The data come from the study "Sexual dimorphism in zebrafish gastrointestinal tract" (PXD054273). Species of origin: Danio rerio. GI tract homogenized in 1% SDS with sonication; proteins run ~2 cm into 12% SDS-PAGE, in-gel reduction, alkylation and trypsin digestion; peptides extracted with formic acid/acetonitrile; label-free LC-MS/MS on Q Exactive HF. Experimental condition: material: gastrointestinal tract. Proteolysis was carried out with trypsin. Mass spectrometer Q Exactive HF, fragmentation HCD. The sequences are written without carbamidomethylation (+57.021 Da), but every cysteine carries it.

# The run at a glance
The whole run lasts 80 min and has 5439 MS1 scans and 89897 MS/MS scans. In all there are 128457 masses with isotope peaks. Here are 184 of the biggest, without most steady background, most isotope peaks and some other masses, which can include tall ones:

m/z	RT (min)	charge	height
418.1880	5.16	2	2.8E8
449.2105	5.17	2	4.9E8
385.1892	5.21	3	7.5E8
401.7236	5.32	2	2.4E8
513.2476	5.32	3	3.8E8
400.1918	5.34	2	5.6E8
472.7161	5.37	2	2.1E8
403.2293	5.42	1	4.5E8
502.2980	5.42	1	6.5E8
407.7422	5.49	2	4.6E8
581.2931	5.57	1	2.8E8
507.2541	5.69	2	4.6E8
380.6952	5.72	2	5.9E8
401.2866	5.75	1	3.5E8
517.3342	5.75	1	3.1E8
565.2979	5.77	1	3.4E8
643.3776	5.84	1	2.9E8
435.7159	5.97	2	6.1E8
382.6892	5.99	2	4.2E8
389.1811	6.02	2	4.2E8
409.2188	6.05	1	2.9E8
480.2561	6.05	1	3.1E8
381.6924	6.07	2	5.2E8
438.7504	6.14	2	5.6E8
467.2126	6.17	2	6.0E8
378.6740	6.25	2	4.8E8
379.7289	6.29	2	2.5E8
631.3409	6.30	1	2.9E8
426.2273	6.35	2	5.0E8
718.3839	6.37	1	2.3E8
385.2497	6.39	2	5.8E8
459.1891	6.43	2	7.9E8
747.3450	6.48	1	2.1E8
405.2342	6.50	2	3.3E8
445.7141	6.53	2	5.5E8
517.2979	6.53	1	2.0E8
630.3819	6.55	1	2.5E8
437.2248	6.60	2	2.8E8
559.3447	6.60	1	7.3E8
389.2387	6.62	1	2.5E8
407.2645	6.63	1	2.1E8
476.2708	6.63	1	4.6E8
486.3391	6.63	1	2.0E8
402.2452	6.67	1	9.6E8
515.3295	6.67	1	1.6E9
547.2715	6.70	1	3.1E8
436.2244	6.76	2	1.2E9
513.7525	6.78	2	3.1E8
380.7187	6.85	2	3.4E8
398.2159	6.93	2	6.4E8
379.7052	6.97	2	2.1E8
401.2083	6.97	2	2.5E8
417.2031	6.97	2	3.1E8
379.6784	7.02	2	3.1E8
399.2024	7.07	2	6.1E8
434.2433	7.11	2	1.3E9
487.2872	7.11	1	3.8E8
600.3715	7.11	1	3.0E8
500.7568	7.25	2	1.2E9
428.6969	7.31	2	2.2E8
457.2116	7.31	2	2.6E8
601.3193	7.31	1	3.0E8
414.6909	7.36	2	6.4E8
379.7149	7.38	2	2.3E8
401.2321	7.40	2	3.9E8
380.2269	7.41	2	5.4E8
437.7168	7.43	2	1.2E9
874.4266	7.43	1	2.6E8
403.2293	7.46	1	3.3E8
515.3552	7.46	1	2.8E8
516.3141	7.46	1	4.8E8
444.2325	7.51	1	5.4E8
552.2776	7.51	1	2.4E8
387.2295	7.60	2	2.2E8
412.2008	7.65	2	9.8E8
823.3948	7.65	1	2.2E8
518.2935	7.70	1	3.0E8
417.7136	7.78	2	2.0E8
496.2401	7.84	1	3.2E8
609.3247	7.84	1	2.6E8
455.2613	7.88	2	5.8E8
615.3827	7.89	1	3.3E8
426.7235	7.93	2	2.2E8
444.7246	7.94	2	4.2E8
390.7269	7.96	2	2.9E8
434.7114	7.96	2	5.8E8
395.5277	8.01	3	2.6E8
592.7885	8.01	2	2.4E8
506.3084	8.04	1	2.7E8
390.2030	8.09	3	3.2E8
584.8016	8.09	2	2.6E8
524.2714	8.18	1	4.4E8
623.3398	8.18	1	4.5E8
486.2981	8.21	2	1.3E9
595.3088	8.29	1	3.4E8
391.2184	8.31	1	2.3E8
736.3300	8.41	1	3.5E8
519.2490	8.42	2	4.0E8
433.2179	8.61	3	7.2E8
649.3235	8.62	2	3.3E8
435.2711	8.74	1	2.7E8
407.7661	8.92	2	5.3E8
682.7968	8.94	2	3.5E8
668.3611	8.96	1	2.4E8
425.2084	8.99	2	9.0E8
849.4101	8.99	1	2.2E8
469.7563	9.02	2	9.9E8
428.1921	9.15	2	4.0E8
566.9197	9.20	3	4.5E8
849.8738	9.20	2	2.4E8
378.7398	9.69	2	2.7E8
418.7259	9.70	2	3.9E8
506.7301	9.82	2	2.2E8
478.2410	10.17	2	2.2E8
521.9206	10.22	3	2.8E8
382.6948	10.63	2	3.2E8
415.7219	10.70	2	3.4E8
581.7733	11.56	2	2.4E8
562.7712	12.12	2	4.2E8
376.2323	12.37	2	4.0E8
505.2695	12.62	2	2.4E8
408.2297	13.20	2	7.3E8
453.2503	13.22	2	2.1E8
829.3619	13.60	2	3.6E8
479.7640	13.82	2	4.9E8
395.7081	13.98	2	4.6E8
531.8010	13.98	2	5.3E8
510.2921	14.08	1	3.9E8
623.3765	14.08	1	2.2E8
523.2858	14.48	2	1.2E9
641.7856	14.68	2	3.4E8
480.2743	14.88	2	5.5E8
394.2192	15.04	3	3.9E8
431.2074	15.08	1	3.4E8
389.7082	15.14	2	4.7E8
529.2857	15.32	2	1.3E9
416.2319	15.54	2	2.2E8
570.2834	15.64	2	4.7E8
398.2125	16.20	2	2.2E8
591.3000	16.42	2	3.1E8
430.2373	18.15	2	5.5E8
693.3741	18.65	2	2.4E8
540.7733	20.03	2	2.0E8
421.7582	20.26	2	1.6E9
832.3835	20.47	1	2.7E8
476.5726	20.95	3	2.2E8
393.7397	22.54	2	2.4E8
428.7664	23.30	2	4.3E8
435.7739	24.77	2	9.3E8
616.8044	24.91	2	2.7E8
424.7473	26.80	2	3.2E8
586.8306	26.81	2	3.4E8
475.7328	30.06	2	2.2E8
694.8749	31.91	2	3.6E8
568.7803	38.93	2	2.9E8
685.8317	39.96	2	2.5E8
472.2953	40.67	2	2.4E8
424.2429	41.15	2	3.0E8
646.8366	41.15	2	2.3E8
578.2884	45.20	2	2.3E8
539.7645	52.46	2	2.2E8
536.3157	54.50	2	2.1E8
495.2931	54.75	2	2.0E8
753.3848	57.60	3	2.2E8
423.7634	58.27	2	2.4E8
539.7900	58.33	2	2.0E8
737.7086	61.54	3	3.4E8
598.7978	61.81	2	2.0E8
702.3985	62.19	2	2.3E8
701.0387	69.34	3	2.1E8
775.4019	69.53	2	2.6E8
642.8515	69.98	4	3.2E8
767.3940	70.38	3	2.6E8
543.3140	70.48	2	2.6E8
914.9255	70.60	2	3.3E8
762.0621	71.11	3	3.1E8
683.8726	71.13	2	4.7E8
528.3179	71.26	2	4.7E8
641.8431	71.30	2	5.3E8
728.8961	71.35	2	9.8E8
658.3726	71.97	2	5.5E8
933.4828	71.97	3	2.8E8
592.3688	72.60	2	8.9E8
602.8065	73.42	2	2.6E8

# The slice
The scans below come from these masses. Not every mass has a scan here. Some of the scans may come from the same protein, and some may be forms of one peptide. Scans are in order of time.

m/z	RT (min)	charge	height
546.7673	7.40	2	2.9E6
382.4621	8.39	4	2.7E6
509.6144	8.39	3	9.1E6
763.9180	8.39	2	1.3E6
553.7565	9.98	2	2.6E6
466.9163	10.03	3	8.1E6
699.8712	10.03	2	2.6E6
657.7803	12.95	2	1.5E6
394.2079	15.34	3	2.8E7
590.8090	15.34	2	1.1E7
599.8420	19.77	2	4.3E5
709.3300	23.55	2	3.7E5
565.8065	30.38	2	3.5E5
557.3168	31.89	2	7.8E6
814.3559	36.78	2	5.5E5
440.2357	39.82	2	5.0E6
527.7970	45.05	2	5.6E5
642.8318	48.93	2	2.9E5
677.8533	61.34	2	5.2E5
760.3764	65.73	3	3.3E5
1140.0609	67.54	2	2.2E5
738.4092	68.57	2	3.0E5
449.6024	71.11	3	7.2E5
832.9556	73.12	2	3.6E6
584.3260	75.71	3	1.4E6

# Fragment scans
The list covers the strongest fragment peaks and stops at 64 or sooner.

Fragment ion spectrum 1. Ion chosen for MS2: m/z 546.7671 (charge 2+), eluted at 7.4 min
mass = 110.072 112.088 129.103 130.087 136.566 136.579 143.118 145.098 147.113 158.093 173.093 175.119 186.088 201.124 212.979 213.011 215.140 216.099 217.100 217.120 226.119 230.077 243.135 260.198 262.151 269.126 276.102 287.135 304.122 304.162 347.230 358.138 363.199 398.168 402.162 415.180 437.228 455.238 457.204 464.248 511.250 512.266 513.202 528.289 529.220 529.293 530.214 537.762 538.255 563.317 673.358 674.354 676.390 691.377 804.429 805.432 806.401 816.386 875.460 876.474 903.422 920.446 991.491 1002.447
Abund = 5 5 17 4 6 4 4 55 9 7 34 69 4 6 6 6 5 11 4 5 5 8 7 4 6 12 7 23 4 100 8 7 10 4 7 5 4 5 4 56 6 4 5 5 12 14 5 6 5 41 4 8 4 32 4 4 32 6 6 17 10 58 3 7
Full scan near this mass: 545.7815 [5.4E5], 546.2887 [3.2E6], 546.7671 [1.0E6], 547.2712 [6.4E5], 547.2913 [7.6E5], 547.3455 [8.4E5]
Candidates, best first: {"TANDQVTTSR": "99%"}
What each peak is: immonium R-NH3 at 112.088, a(2) at 145.098, y(1)-NH3 at 158.093, b(2) at 173.093, y(1) at 175.119, internal AN at 186.088, internal VT at 201.124, internal ND at 230.077, y(2) at 262.151, b(3)-H2O at 269.126, b(3) at 287.135, internal NDQ at 358.138, y(3) at 363.199, b(4) at 402.162, internal NDQV at 457.204, y(4) at 464.248, precursor-H2O^2 at 537.762, precursor-NH3^2 at 538.255, y(5) at 563.317, y(6)-H2O at 673.358, y(6)-NH3 at 674.354, y(6) at 691.377, y(7) at 806.401, y(8)-NH3 at 903.422, y(8) at 920.446, y(9) at 991.491

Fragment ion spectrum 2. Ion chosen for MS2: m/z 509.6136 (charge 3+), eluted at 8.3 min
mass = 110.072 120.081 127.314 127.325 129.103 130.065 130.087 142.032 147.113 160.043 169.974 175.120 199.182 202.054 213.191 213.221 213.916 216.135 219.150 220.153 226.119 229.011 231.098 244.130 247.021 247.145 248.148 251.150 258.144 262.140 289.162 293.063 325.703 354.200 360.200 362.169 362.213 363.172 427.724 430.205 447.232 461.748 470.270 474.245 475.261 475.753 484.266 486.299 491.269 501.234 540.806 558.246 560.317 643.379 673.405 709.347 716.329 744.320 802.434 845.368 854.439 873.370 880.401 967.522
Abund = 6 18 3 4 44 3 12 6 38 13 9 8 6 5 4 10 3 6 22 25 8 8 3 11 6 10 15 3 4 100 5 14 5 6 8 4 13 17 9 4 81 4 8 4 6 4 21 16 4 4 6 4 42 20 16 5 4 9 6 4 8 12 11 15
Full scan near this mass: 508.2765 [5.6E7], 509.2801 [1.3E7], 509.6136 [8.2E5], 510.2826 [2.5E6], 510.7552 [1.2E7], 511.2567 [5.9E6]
Candidates, best first: {"KKHETTELISANR": "99%"}
What each peak is: immonium H at 110.072, b(2)^2 at 129.103, y(1) at 175.120, y(2) at 289.162, b(6)-H2O^2 at 354.200, y(3) at 360.200, b(7)^2 at 427.724, y(4)-NH3 at 430.205, y(4) at 447.232, b(8)-H2O^2 at 475.261, b(8)-NH3^2 at 475.753, b(8)^2 at 484.266, b(9)^2 at 540.806, y(5) at 560.317, y(6) at 673.405, b(7) at 854.439, b(8) at 967.522

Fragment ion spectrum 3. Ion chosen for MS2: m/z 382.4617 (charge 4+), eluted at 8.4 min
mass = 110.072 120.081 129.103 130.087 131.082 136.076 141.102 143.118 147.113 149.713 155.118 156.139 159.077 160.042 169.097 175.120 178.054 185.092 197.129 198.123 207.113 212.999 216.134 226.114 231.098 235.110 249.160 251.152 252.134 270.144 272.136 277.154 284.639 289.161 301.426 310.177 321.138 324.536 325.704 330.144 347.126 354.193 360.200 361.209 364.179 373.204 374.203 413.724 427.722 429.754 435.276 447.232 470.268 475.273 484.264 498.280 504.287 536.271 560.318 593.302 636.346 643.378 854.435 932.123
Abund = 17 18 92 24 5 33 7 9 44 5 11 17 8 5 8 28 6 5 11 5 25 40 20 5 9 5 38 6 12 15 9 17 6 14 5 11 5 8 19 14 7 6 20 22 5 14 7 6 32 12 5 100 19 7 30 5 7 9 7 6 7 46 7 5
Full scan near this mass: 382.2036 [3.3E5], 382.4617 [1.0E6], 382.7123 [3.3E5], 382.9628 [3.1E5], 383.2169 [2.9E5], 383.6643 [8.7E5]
The same neutral mass as scan 2, in a different charge state and at about the same time. Recurring here: that scan's b(7), b(7)^2, b(8)^2, y(1), y(2), y(3), y(4) and y(5).
Candidates, best first: {"KKHETTELISANR": "99%"}
What each peak is: immonium H at 110.072, b(2)^2 at 129.103, y(1) at 175.120, y(2)-NH3 at 272.136, y(2) at 289.161, b(6)-H2O^2 at 354.193, y(3) at 360.200, b(7)^2 at 427.722, y(4) at 447.232, b(8)^2 at 484.264, y(5) at 560.318, b(7) at 854.435

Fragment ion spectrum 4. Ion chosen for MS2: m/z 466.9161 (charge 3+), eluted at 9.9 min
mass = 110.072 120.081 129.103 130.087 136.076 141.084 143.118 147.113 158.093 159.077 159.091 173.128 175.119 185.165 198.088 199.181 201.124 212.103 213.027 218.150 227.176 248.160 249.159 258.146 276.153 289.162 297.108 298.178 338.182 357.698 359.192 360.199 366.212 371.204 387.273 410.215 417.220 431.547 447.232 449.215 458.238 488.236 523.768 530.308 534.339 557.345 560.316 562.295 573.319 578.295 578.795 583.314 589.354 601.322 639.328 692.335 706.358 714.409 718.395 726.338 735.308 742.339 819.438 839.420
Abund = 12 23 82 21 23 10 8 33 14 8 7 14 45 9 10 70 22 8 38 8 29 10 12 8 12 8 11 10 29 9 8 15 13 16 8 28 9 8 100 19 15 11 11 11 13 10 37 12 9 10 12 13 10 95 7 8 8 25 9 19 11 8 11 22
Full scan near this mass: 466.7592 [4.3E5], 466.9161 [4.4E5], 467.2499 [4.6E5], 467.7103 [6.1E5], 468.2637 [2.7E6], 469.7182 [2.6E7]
Relative to scan 3, this peptide measures about 128.09 Da lighter. The peaks in common include scan 3's y(1), y(2), y(3), y(4) and y(5). Shifted by that mass: that scan's b(7) to 726.338 (b(6) here).
Candidates, best first: {"KHETTELISANR": "99%"}
What each peak is: immonium H at 110.072, y(1)-NH3 at 158.093, y(1) at 175.119, y(2) at 289.162, y(3) at 360.199, y(4) at 447.232, y(5) at 560.316, b(6) at 726.338, b(7) at 839.420

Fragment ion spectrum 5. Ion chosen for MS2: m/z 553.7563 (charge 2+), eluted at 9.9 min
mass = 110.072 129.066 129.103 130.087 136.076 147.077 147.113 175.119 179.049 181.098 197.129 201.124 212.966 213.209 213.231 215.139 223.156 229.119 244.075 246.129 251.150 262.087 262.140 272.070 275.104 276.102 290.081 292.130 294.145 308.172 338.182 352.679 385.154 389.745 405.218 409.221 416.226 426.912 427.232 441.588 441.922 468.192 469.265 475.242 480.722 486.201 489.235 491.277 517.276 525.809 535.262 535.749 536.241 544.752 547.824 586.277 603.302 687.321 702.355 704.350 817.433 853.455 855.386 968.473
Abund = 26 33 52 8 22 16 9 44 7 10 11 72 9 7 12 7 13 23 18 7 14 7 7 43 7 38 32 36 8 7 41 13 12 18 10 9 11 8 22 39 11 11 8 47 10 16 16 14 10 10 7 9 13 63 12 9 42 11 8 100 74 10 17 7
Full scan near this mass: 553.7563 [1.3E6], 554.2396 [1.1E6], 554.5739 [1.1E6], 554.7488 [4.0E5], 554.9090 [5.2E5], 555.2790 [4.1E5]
Candidates, best first: {"ECLTQHYR": "99%"}
What each peak is: immonium H at 110.072, immonium Y at 136.076, y(1) at 175.119, internal LT-H2O at 197.129, internal LT at 215.139, a(2) at 262.087, b(2)-H2O at 272.070, b(2) at 290.081, y(2) at 338.182, y(5)^2 at 352.679, b(3)-H2O at 385.154, y(6)^2 at 409.221, y(3) at 475.242, y(7)-NH3^2 at 480.722, b(4)-H2O at 486.201, y(7)^2 at 489.235, precursor-H2O^2 at 544.752, y(4)-NH3 at 586.277, y(4) at 603.302, y(5)-NH3 at 687.321, y(5) at 704.350, y(6) at 817.433

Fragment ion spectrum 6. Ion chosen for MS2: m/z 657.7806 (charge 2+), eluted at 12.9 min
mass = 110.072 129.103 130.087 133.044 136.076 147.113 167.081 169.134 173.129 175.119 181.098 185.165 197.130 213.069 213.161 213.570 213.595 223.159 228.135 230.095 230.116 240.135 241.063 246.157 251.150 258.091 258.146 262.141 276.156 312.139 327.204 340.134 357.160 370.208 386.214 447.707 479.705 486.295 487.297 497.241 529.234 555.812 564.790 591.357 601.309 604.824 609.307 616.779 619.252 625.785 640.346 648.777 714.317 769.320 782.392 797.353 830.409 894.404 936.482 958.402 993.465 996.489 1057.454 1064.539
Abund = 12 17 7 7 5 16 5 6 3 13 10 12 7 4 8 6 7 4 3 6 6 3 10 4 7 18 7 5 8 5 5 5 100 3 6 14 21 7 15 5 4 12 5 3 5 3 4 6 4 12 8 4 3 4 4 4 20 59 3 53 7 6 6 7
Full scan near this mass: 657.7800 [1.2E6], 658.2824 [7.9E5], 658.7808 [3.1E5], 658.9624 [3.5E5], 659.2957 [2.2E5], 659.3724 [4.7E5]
Candidates, best first: {"CPVPM[+15.9949]M[+15.9949]YQEK": "99%"}
What each peak is: y(1)-H2O at 129.103, y(1)-NH3 at 130.087, a(1) at 133.044, immonium Y at 136.076, y(1) at 147.113, a(2) at 230.095, b(2) at 258.091, y(2)-H2O at 258.146, y(2) at 276.156, b(3) at 357.160, y(7)-CH4SO^2 at 447.707, y(7)^2 at 479.705, y(8)-CH4SO^2 at 497.241, y(8)^2 at 529.234, precursor-CH4SO^2 at 625.785, precursor-H2O^2 at 648.777, y(5) at 714.317, y(6)-CH4SO at 797.353, y(7)-CH4SO at 894.404, y(7) at 958.402

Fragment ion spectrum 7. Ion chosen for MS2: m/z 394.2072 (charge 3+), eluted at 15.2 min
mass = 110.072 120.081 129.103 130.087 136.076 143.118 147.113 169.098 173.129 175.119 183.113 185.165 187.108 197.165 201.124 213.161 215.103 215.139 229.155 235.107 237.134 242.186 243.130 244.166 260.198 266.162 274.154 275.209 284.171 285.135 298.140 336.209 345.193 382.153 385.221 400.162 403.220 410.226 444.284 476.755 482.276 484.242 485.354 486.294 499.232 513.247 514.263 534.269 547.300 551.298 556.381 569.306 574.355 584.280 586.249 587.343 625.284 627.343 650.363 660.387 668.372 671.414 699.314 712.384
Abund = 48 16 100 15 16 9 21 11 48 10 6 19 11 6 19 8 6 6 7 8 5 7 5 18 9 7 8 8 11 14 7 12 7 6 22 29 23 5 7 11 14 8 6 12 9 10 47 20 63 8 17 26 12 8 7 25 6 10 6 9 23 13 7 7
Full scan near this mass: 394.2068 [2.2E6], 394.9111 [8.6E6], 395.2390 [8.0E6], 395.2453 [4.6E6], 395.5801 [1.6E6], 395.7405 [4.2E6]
Candidates, best first: {"LDFHVSPTHK": "99%"}
What each peak is: immonium H at 110.072, immonium F at 120.081, y(1)-H2O at 129.103, y(1)-NH3 at 130.087, y(1) at 147.113, a(2) at 201.124, y(2)-H2O at 266.162, y(2) at 284.171, y(3) at 385.221, internal DFH at 400.162, y(7)^2 at 403.220, y(8)^2 at 476.755, y(4) at 482.276, internal DFHV at 499.232, b(4) at 513.247, y(9)^2 at 534.269, y(5)-H2O at 551.298, y(5) at 569.306, y(6)-H2O at 650.363, y(6) at 668.372

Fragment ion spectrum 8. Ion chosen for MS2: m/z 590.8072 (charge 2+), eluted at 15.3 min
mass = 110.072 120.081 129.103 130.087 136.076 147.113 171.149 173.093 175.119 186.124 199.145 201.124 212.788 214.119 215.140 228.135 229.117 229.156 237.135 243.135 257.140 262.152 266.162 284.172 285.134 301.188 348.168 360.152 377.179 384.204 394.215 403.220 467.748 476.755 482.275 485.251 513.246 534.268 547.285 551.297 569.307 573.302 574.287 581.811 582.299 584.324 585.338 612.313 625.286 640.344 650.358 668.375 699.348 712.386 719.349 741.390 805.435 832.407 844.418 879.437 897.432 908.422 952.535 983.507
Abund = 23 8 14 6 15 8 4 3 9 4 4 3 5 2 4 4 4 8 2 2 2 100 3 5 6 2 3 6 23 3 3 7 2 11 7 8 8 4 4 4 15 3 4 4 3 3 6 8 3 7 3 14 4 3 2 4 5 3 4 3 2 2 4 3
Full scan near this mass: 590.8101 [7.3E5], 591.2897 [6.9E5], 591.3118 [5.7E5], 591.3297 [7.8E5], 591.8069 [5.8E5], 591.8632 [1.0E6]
The same neutral mass as scan 7, in a different charge state and at about the same time. The peaks in common include scan 7's y(1), y(2), y(4), y(5), y(6), y(7)^2, y(8)^2 and y(9)^2.
Candidates, best first: {"LDFHVSPTHK": "99%"}
What each peak is: immonium H at 110.072, immonium F at 120.081, y(1)-H2O at 129.103, y(1)-NH3 at 130.087, y(1) at 147.113, a(2) at 201.124, b(2) at 229.117, y(2)-H2O at 266.162, y(2) at 284.172, internal FHV at 384.204, y(7)-H2O^2 at 394.215, y(7)^2 at 403.220, y(8)-H2O^2 at 467.748, y(8)^2 at 476.755, y(4) at 482.275, a(4) at 485.251, b(4) at 513.246, y(9)^2 at 534.268, y(5)-H2O at 551.297, y(5) at 569.307, precursor-H2O^2 at 581.811, precursor-NH3^2 at 582.299, a(5) at 584.324, b(5) at 612.313, y(6)-H2O at 650.358, y(6) at 668.375, b(6) at 699.348, y(7) at 805.435, b(8)-H2O at 879.437

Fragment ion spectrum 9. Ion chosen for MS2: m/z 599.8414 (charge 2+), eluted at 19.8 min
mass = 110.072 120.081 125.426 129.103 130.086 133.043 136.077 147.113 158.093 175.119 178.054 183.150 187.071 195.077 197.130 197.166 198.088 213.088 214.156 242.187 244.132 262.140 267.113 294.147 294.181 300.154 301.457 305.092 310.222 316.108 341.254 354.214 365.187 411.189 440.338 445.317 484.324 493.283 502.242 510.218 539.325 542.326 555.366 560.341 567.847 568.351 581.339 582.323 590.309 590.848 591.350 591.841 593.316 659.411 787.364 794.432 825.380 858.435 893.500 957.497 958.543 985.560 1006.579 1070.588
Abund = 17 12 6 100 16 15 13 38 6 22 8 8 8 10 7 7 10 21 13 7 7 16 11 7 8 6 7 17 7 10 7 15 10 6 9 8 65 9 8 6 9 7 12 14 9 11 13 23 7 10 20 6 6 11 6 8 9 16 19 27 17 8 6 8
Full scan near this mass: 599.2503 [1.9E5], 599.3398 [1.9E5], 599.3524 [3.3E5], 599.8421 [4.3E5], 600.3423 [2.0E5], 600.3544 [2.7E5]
Candidates, best first: {"KLVGWLHAM[+15.9949]K": "99%"}
What each peak is: immonium H at 110.072, y(1)-H2O at 129.103, y(1)-NH3 at 130.086, y(1) at 147.113, b(2) at 242.187, y(2) at 294.147, b(3) at 341.254, y(3) at 365.187, y(4) at 502.242, precursor-CH4SO^2 at 567.847, precursor-CH4SO^2 M+1 at 568.351, precursor-H2O^2 at 590.848, y(7)-CH4SO at 794.432, y(7) at 858.435, y(8)-CH4SO at 893.500, y(8) at 957.497, y(9) at 1070.588

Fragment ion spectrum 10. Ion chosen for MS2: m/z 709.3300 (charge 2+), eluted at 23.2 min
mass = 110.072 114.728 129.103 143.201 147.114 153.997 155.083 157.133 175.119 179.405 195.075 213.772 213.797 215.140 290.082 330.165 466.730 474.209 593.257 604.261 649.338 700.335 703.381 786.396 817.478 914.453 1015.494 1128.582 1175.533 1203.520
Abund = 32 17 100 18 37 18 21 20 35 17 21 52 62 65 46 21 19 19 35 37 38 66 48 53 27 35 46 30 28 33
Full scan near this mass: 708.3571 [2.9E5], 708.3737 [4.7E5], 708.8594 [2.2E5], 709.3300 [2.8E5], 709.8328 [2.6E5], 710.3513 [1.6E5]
Against scan 5, the neutral mass is about 311.15 Da heavier. The peaks in common include that scan's b(2). Moved by the same mass: scan 5's y(2) to 649.338 (y(5) here), y(3) to 786.396 (y(6) here), y(4) to 914.453 (y(7) here), y(5) to 1015.494 (y(8) here), y(6) to 1128.582 (y(9) here).
Candidates, best first: {"ECLTQHYRDPV": "99%"}
What each peak is: immonium H at 110.072, y(2) at 215.140, b(2) at 290.082, y(3) at 330.165, b(9)-H2O^2 at 593.257, y(5) at 649.338, precursor-H2O^2 at 700.335, y(6) at 786.396, y(7) at 914.453, y(8) at 1015.494, y(9) at 1128.582, a(9) at 1175.533, b(9) at 1203.520

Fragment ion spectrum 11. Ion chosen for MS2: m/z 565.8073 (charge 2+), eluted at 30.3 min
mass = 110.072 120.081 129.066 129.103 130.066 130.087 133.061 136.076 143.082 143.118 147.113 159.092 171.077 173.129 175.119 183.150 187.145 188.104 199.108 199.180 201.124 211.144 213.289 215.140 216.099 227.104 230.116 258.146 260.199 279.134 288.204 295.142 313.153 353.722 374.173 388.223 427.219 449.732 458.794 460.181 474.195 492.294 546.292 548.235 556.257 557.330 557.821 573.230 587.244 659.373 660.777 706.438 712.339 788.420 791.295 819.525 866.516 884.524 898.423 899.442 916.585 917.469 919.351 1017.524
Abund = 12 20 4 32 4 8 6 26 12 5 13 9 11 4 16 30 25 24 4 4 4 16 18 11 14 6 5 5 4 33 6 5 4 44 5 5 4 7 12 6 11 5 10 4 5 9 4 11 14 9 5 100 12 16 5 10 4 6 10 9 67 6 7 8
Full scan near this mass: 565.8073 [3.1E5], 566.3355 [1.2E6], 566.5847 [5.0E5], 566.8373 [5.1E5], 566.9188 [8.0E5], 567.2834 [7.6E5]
Candidates, best first: {"ITQEIEELR": "90%"}
What each peak is: y(1) at 175.119, a(2) at 187.145, b(2) at 215.140, y(2) at 288.204, y(7)-H2O^2 at 449.732, y(4) at 546.292, y(5) at 659.373, y(6) at 788.420, y(7)-NH3 at 899.442, y(8) at 1017.524

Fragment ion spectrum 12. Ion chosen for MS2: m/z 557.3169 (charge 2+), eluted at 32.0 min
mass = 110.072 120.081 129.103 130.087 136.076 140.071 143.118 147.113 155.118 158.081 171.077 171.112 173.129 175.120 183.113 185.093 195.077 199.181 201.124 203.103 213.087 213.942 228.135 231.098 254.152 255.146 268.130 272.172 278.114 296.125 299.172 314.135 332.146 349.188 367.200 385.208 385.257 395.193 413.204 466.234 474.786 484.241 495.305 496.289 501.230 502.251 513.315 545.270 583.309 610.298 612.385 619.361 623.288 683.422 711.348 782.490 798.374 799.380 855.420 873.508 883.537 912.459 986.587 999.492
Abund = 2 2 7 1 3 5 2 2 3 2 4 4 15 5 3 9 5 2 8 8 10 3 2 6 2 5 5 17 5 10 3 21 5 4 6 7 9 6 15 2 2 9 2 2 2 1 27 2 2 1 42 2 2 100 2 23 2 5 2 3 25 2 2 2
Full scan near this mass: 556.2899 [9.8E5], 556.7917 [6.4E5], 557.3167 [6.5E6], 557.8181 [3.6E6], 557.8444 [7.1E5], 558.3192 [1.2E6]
Candidates, best first: {"ETTVAVQIPR": "99%"}
What each peak is: internal VA-CO at 143.118, internal VA at 171.112, internal TV-CO at 173.129, y(1) at 175.120, internal TV-H2O at 183.113, internal TV at 201.124, a(2) at 203.103, b(2)-H2O at 213.087, internal VQ at 228.135, b(2) at 231.098, y(2)-NH3 at 255.146, y(2) at 272.172, internal AVQ at 299.172, b(3)-H2O at 314.135, b(3) at 332.146, y(3) at 385.257, b(4)-H2O at 413.204, b(5)-H2O at 484.241, y(4)-H2O at 495.305, y(4)-NH3 at 496.289, b(5) at 502.251, y(4) at 513.315, b(6)-H2O at 583.309, y(5) at 612.385, y(6) at 683.422, y(7) at 782.490, y(8) at 883.537

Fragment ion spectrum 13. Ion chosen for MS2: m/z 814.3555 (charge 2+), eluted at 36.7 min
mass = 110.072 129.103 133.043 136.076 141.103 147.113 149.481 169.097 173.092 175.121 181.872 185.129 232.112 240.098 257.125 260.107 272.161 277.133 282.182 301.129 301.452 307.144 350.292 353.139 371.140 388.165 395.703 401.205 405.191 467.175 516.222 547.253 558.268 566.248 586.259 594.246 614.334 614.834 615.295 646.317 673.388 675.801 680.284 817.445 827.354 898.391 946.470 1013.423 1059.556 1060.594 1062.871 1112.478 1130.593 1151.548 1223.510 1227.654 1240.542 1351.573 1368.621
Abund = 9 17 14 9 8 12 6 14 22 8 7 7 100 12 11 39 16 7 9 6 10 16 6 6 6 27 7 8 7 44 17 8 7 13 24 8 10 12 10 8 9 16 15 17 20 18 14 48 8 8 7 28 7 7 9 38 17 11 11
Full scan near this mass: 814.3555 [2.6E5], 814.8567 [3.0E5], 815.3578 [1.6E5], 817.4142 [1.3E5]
Candidates, best first: {"CVQQVDAFNVCCK": "99%"}
What each peak is: y(1)-H2O at 129.103, a(1) at 133.043, y(1) at 147.113, a(2) at 232.112, internal QQ at 257.125, b(2) at 260.107, y(2) at 307.144, b(3)-NH3 at 371.140, b(3) at 388.165, y(3) at 467.175, b(4) at 516.222, y(4) at 566.248, b(5) at 615.295, y(11)-H2O^2 at 675.801, y(5) at 680.284, y(6) at 827.354, y(7) at 898.391, y(8) at 1013.423, y(9) at 1112.478, y(10)-NH3 at 1223.510, y(10) at 1240.542, y(11)-NH3 at 1351.573, y(11) at 1368.621
Probable second peptide in the scan: TAVEPALEGSPTAGSLK, charge 2, m/z 814.43; its peaks: b(2) at 173.092, b(3) at 272.161, b(4) at 401.205, y(7) at 673.388, y(9) at 817.445, y(13) at 1227.654

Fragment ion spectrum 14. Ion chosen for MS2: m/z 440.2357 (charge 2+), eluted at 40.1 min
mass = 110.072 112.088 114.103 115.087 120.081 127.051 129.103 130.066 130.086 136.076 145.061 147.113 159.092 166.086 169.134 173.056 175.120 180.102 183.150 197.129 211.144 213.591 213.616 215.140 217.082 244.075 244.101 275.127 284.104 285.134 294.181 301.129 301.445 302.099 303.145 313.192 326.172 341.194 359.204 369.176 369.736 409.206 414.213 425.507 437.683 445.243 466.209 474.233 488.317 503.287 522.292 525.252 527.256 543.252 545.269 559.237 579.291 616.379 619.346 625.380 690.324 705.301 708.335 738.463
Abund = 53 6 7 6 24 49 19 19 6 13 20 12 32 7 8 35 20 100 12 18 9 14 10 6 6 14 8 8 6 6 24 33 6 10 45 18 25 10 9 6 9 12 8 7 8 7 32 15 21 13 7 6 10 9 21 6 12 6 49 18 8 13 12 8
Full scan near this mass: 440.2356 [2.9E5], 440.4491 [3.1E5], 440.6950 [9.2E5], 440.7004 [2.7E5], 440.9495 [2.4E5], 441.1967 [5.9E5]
Candidates, best first: {"LM[+15.9949]PLDFK": "90%"}
What each peak is: immonium F at 120.081, y(1)-H2O at 129.103, y(1)-NH3 at 130.086, y(1) at 147.113, b(2)-CH4SO at 197.129, y(2) at 294.181, y(3) at 409.206, y(4) at 522.292, y(5) at 619.346

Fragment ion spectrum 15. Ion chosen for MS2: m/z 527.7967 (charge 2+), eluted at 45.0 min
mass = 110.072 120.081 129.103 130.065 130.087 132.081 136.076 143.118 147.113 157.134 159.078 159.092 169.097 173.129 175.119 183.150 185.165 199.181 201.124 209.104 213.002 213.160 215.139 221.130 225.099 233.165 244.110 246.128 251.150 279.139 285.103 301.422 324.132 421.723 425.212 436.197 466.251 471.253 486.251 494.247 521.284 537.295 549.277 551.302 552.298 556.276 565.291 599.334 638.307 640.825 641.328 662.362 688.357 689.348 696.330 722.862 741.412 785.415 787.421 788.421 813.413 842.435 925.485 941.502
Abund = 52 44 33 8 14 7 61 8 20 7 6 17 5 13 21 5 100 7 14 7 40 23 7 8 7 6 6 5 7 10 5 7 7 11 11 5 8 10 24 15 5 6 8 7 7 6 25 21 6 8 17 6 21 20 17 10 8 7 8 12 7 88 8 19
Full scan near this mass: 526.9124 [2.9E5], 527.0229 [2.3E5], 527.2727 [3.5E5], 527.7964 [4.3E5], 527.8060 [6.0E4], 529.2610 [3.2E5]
Candidates, best first: {"LVGWLHAMK": "99%"}
What each peak is: immonium H at 110.072, y(1)-H2O at 129.103, y(1)-NH3 at 130.087, y(1) at 147.113, immonium W at 159.092, a(2) at 185.165, b(2) at 213.160, y(7)^2 at 421.723, y(8)^2 at 471.253, y(4) at 486.251, y(5) at 599.334, y(6) at 785.415, y(7) at 842.435, y(8) at 941.502
Probable second peptide in the scan: LPSHNIYGLGEHVHQTFR, charge 4, m/z 527.02; its peaks: y(1) at 175.119, b(5) at 549.277, b(6) at 662.362, y(5) at 688.357, y(6) at 787.421

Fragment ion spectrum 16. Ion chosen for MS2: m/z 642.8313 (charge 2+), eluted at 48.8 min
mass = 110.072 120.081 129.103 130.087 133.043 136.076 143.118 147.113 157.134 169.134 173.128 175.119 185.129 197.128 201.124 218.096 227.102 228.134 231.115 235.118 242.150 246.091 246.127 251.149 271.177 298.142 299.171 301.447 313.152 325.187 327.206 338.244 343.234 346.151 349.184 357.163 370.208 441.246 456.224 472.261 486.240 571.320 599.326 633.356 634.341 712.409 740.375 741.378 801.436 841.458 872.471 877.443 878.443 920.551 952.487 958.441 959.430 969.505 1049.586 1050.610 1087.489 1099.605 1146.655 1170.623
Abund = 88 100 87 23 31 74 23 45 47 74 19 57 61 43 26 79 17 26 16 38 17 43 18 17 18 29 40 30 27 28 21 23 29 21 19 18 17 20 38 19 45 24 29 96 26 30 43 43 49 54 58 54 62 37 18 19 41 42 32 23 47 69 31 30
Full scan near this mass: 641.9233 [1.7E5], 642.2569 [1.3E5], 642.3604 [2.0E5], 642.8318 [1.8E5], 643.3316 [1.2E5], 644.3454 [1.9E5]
Candidates, best first: {"DSLQELLHSSR": "99%"}
What each peak is: immonium H at 110.072, y(1) at 175.119, b(3)-H2O at 298.142, y(3) at 349.184, y(4) at 486.240, y(5) at 599.326, y(6) at 712.409, y(7) at 841.458, y(8)-NH3 at 952.487, y(8) at 969.505

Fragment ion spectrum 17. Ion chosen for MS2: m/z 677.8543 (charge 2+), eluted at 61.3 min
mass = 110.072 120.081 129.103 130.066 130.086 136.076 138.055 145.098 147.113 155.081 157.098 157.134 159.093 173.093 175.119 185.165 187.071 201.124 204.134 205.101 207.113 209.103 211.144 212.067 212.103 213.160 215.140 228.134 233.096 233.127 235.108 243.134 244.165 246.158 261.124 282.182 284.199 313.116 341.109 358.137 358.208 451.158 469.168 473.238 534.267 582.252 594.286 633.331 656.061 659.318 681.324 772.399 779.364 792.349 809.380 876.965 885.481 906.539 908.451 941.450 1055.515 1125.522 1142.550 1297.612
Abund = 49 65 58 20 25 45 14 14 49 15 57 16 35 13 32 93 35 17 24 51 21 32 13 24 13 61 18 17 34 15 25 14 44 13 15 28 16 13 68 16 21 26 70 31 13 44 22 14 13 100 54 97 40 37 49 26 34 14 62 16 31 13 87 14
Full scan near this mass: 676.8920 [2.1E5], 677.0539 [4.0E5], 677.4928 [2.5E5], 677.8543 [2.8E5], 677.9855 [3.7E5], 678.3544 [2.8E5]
Candidates, best first: {"VLSFVQSFQDGK": "99%"}
What each peak is: immonium F at 120.081, y(1)-H2O at 129.103, y(1)-NH3 at 130.086, y(1) at 147.113, a(2) at 185.165, y(2) at 204.134, b(2) at 213.160, b(3)-H2O at 282.182, y(5) at 594.286, y(6) at 681.324, y(7)-NH3 at 792.349, y(7) at 809.380, y(8) at 908.451, y(9) at 1055.515, y(10)-NH3 at 1125.522, y(10) at 1142.550

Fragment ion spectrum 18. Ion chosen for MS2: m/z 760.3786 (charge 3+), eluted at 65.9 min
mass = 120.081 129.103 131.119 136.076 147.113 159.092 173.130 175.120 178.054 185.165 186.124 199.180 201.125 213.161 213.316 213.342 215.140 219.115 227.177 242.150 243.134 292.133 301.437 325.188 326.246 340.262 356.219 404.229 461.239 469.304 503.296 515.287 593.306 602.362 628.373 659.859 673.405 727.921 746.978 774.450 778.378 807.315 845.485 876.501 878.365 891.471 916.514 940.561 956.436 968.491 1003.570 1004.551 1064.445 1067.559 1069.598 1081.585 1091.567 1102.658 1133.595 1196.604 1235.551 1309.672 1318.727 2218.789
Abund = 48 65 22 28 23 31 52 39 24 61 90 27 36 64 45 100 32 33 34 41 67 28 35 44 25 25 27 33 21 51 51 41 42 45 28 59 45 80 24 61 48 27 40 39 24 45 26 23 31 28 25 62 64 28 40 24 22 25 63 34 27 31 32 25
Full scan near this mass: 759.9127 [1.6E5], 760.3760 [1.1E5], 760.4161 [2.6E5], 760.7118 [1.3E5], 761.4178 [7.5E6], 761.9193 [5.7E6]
Candidates, best first: {"AFLEVNEEGSEASAATAVVATGR": "99%"}
What each peak is: immonium F at 120.081, y(1) at 175.120, b(2) at 219.115, y(4) at 404.229, b(4) at 461.239, y(5) at 503.296, y(13)-H2O^2 at 593.306, y(6) at 602.362, y(7) at 673.405, y(8) at 774.450, y(9) at 845.485, y(10) at 916.514, y(11) at 1003.570

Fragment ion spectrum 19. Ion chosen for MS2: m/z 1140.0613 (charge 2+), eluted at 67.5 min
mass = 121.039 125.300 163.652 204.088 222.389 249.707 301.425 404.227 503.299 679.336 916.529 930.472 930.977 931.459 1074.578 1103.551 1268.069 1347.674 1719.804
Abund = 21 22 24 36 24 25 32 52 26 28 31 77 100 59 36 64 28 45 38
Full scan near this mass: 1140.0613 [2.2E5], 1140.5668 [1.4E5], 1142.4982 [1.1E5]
The same neutral mass as scan 18, in a different charge state, but 2 min later. Shared peaks include that scan's y(4), y(5) and y(10).
Candidates, best first: {"AFLEVNEEGSEASAATAVVATGR": "90%"}
What each peak is: y(4) at 404.227, y(5) at 503.299, y(10) at 916.529, y(12) at 1074.578, y(15) at 1347.674, y(18) at 1719.804

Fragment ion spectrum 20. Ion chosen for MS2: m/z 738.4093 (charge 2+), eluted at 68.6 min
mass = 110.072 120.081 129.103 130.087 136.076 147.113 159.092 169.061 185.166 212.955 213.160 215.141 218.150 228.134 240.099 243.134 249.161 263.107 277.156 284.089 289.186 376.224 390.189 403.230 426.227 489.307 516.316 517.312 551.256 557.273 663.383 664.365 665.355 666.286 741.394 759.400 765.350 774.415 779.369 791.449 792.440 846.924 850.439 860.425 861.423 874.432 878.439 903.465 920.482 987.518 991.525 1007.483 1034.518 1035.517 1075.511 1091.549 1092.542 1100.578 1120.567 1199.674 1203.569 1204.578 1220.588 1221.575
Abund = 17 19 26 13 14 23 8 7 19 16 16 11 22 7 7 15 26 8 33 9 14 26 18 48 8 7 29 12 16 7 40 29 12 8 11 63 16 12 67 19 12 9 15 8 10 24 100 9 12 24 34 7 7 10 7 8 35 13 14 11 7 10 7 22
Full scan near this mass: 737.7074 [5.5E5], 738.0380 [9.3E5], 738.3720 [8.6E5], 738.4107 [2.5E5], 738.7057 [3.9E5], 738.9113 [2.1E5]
Candidates, best first: {"LYVILGSCLFYK": "30%"}
What each peak is: immonium F at 120.081, y(1)-H2O at 129.103, y(1)-NH3 at 130.087, immonium Y at 136.076, y(1) at 147.113, a(2) at 249.161, b(2) at 277.156, b(3) at 376.224, b(4) at 489.307, y(9) at 1100.578
Probable second peptide in the scan: LGEHNIDVLEGNEQFINAAK, charge 3, m/z 737.71; its peaks: y(2) at 218.150, y(3) at 289.186, y(4) at 403.230, y(5) at 516.316, b(5) at 551.256, y(6) at 663.383, b(7) at 779.369, b(8) at 878.439, y(8) at 920.482, b(9) at 991.525, y(10) at 1091.549, b(10) at 1120.567, y(11) at 1220.588

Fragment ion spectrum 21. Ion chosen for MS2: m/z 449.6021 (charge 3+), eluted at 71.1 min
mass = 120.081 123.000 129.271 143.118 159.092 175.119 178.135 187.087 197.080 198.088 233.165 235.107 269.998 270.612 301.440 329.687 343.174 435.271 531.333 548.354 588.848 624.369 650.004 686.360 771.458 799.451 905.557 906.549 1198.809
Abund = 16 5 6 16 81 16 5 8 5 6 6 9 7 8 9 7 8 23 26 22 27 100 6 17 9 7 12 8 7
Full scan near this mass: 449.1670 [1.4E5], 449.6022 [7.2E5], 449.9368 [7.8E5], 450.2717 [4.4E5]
Candidates, best first: {"VADRPFLLFIR": "99%"}
What each peak is: immonium F at 120.081, a(2) at 143.118, y(1) at 175.119, internal ADR at 343.174, y(3) at 435.271, y(8)^2 at 531.333, y(4) at 548.354, y(9)^2 at 588.848, y(10)^2 at 624.369, b(6) at 686.360, b(7) at 799.451, y(7) at 905.557

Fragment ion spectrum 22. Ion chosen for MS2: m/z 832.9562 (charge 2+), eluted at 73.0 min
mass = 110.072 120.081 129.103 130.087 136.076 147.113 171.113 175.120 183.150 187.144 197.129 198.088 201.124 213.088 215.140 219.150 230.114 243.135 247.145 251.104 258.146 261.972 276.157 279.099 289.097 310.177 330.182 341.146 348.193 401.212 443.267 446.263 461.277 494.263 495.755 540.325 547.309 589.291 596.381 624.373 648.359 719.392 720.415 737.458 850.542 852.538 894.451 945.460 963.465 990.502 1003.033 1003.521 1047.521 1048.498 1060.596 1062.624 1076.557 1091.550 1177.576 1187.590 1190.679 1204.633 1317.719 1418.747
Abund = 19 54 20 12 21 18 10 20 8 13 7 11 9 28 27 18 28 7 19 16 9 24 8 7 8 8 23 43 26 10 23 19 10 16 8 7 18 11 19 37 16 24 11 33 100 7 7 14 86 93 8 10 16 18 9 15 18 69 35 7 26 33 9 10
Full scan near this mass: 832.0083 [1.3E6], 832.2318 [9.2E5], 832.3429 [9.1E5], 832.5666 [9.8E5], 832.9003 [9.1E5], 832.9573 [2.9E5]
Candidates, best first: {"FVTLITPFLQNTDR": "90%"}
What each peak is: immonium F at 120.081, y(1) at 175.120, a(2) at 219.150, b(2) at 247.145, b(3)-H2O at 330.182, b(3) at 348.193, b(4)-H2O at 443.267, b(4) at 461.277, y(8)^2 at 495.755, y(8) at 990.502, y(9) at 1091.550, y(10) at 1204.633, y(11) at 1317.719

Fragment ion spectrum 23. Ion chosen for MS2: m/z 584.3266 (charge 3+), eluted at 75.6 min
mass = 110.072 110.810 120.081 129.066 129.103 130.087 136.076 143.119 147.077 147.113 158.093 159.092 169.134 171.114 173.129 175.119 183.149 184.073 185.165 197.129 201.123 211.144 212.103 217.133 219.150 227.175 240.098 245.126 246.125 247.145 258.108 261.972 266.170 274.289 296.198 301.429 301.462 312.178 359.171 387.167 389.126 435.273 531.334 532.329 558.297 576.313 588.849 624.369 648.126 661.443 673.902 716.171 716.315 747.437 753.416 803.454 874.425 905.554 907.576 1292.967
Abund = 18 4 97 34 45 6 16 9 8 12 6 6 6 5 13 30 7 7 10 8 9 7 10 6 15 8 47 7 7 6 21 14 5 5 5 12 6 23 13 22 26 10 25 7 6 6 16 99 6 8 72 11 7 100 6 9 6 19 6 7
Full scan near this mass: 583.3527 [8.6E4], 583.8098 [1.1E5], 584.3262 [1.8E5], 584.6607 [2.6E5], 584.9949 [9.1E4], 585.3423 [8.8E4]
Compared with scan 21, this peptide measures about 404.17 Da heavier. The peaks in common include scan 21's y(1), y(3), y(7), y(8)^2, y(9)^2 and y(10)^2.
Candidates, best first: {"EQFVADRPFLLFIR": "99%"}
What each peak is: immonium F at 120.081, internal VA-CO at 143.119, y(1)-NH3 at 158.093, internal VA at 171.114, y(1) at 175.119, internal FV-CO at 219.150, internal LL at 227.175, b(2)-H2O at 240.098, internal FV at 247.145, b(2) at 258.108, y(4)-NH3^2 at 266.170, b(3)-H2O at 387.167, y(3) at 435.273, y(8)^2 at 531.334, y(9)^2 at 588.849, y(10)^2 at 624.369, y(5) at 661.443, y(11)^2 at 673.902, y(12)^2 at 747.437, y(7) at 905.554

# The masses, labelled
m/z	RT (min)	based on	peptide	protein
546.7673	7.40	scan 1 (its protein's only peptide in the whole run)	TANDQVTTSR	eif4e2rs1 (rests on one peptide)
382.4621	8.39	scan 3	KKHETTELISANR	serpinc1
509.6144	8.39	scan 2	KKHETTELISANR	serpinc1
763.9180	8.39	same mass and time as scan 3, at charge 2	KKHETTELISANR	serpinc1
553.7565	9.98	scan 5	ECLTQHYR	cmc1
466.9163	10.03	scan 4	KHETTELISANR	serpinc1
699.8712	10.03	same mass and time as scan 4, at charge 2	KHETTELISANR	serpinc1
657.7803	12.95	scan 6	CPVPM[+15.9949]M[+15.9949]YQEK	serpinc1
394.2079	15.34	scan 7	LDFHVSPTHK	serpinc1
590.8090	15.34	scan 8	LDFHVSPTHK	serpinc1
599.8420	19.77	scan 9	KLVGWLHAM[+15.9949]K	serpinc1
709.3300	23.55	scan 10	ECLTQHYRDPV	cmc1
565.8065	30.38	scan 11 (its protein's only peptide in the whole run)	ITQEIEELR	syne3 (rests on one peptide)
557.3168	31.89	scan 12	ETTVAVQIPR	serpinc1
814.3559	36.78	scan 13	CVQQVDAFNVCCK	cmc1
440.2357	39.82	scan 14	LM[+15.9949]PLDFK	serpinc1
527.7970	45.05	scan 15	LVGWLHAMK	serpinc1
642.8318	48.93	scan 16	DSLQELLHSSR	fam91a1
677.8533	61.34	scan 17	VLSFVQSFQDGK	fam91a1
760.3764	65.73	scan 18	AFLEVNEEGSEASAATAVVATGR	serpinc1
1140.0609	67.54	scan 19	AFLEVNEEGSEASAATAVVATGR	serpinc1
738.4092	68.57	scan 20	LYVILGSCLFYK (only a guess)	-
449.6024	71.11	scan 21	VADRPFLLFIR	serpinc1
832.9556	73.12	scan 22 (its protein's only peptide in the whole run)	FVTLITPFLQNTDR	rtn4ip1 (rests on one peptide)
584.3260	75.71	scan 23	EQFVADRPFLLFIR	serpinc1

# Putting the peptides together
- Scans 2, 3, 4, 6, 7, 8, 9, 12, 14, 15, 18, 19, 21 and 23: 11 peptides of Antithrombin-III (serpinc1, Q8AYE3). These scans cover residues 148-160, 185-191, 252-271, 319-338, 388-410 and 417-430 of its 450 residues.
- Scans 5, 10 and 13: 3 peptides of COX assembly mitochondrial protein (cmc1, A0A2R8Q586). These scans cover residues 32-44 and 63-73 of its 107 residues.
- Scans 16 and 17: 2 peptides of Protein FAM91A1 (fam91a1, Q6TEP1). These scans cover residues 746-756 and 762-773 of its 831 residues.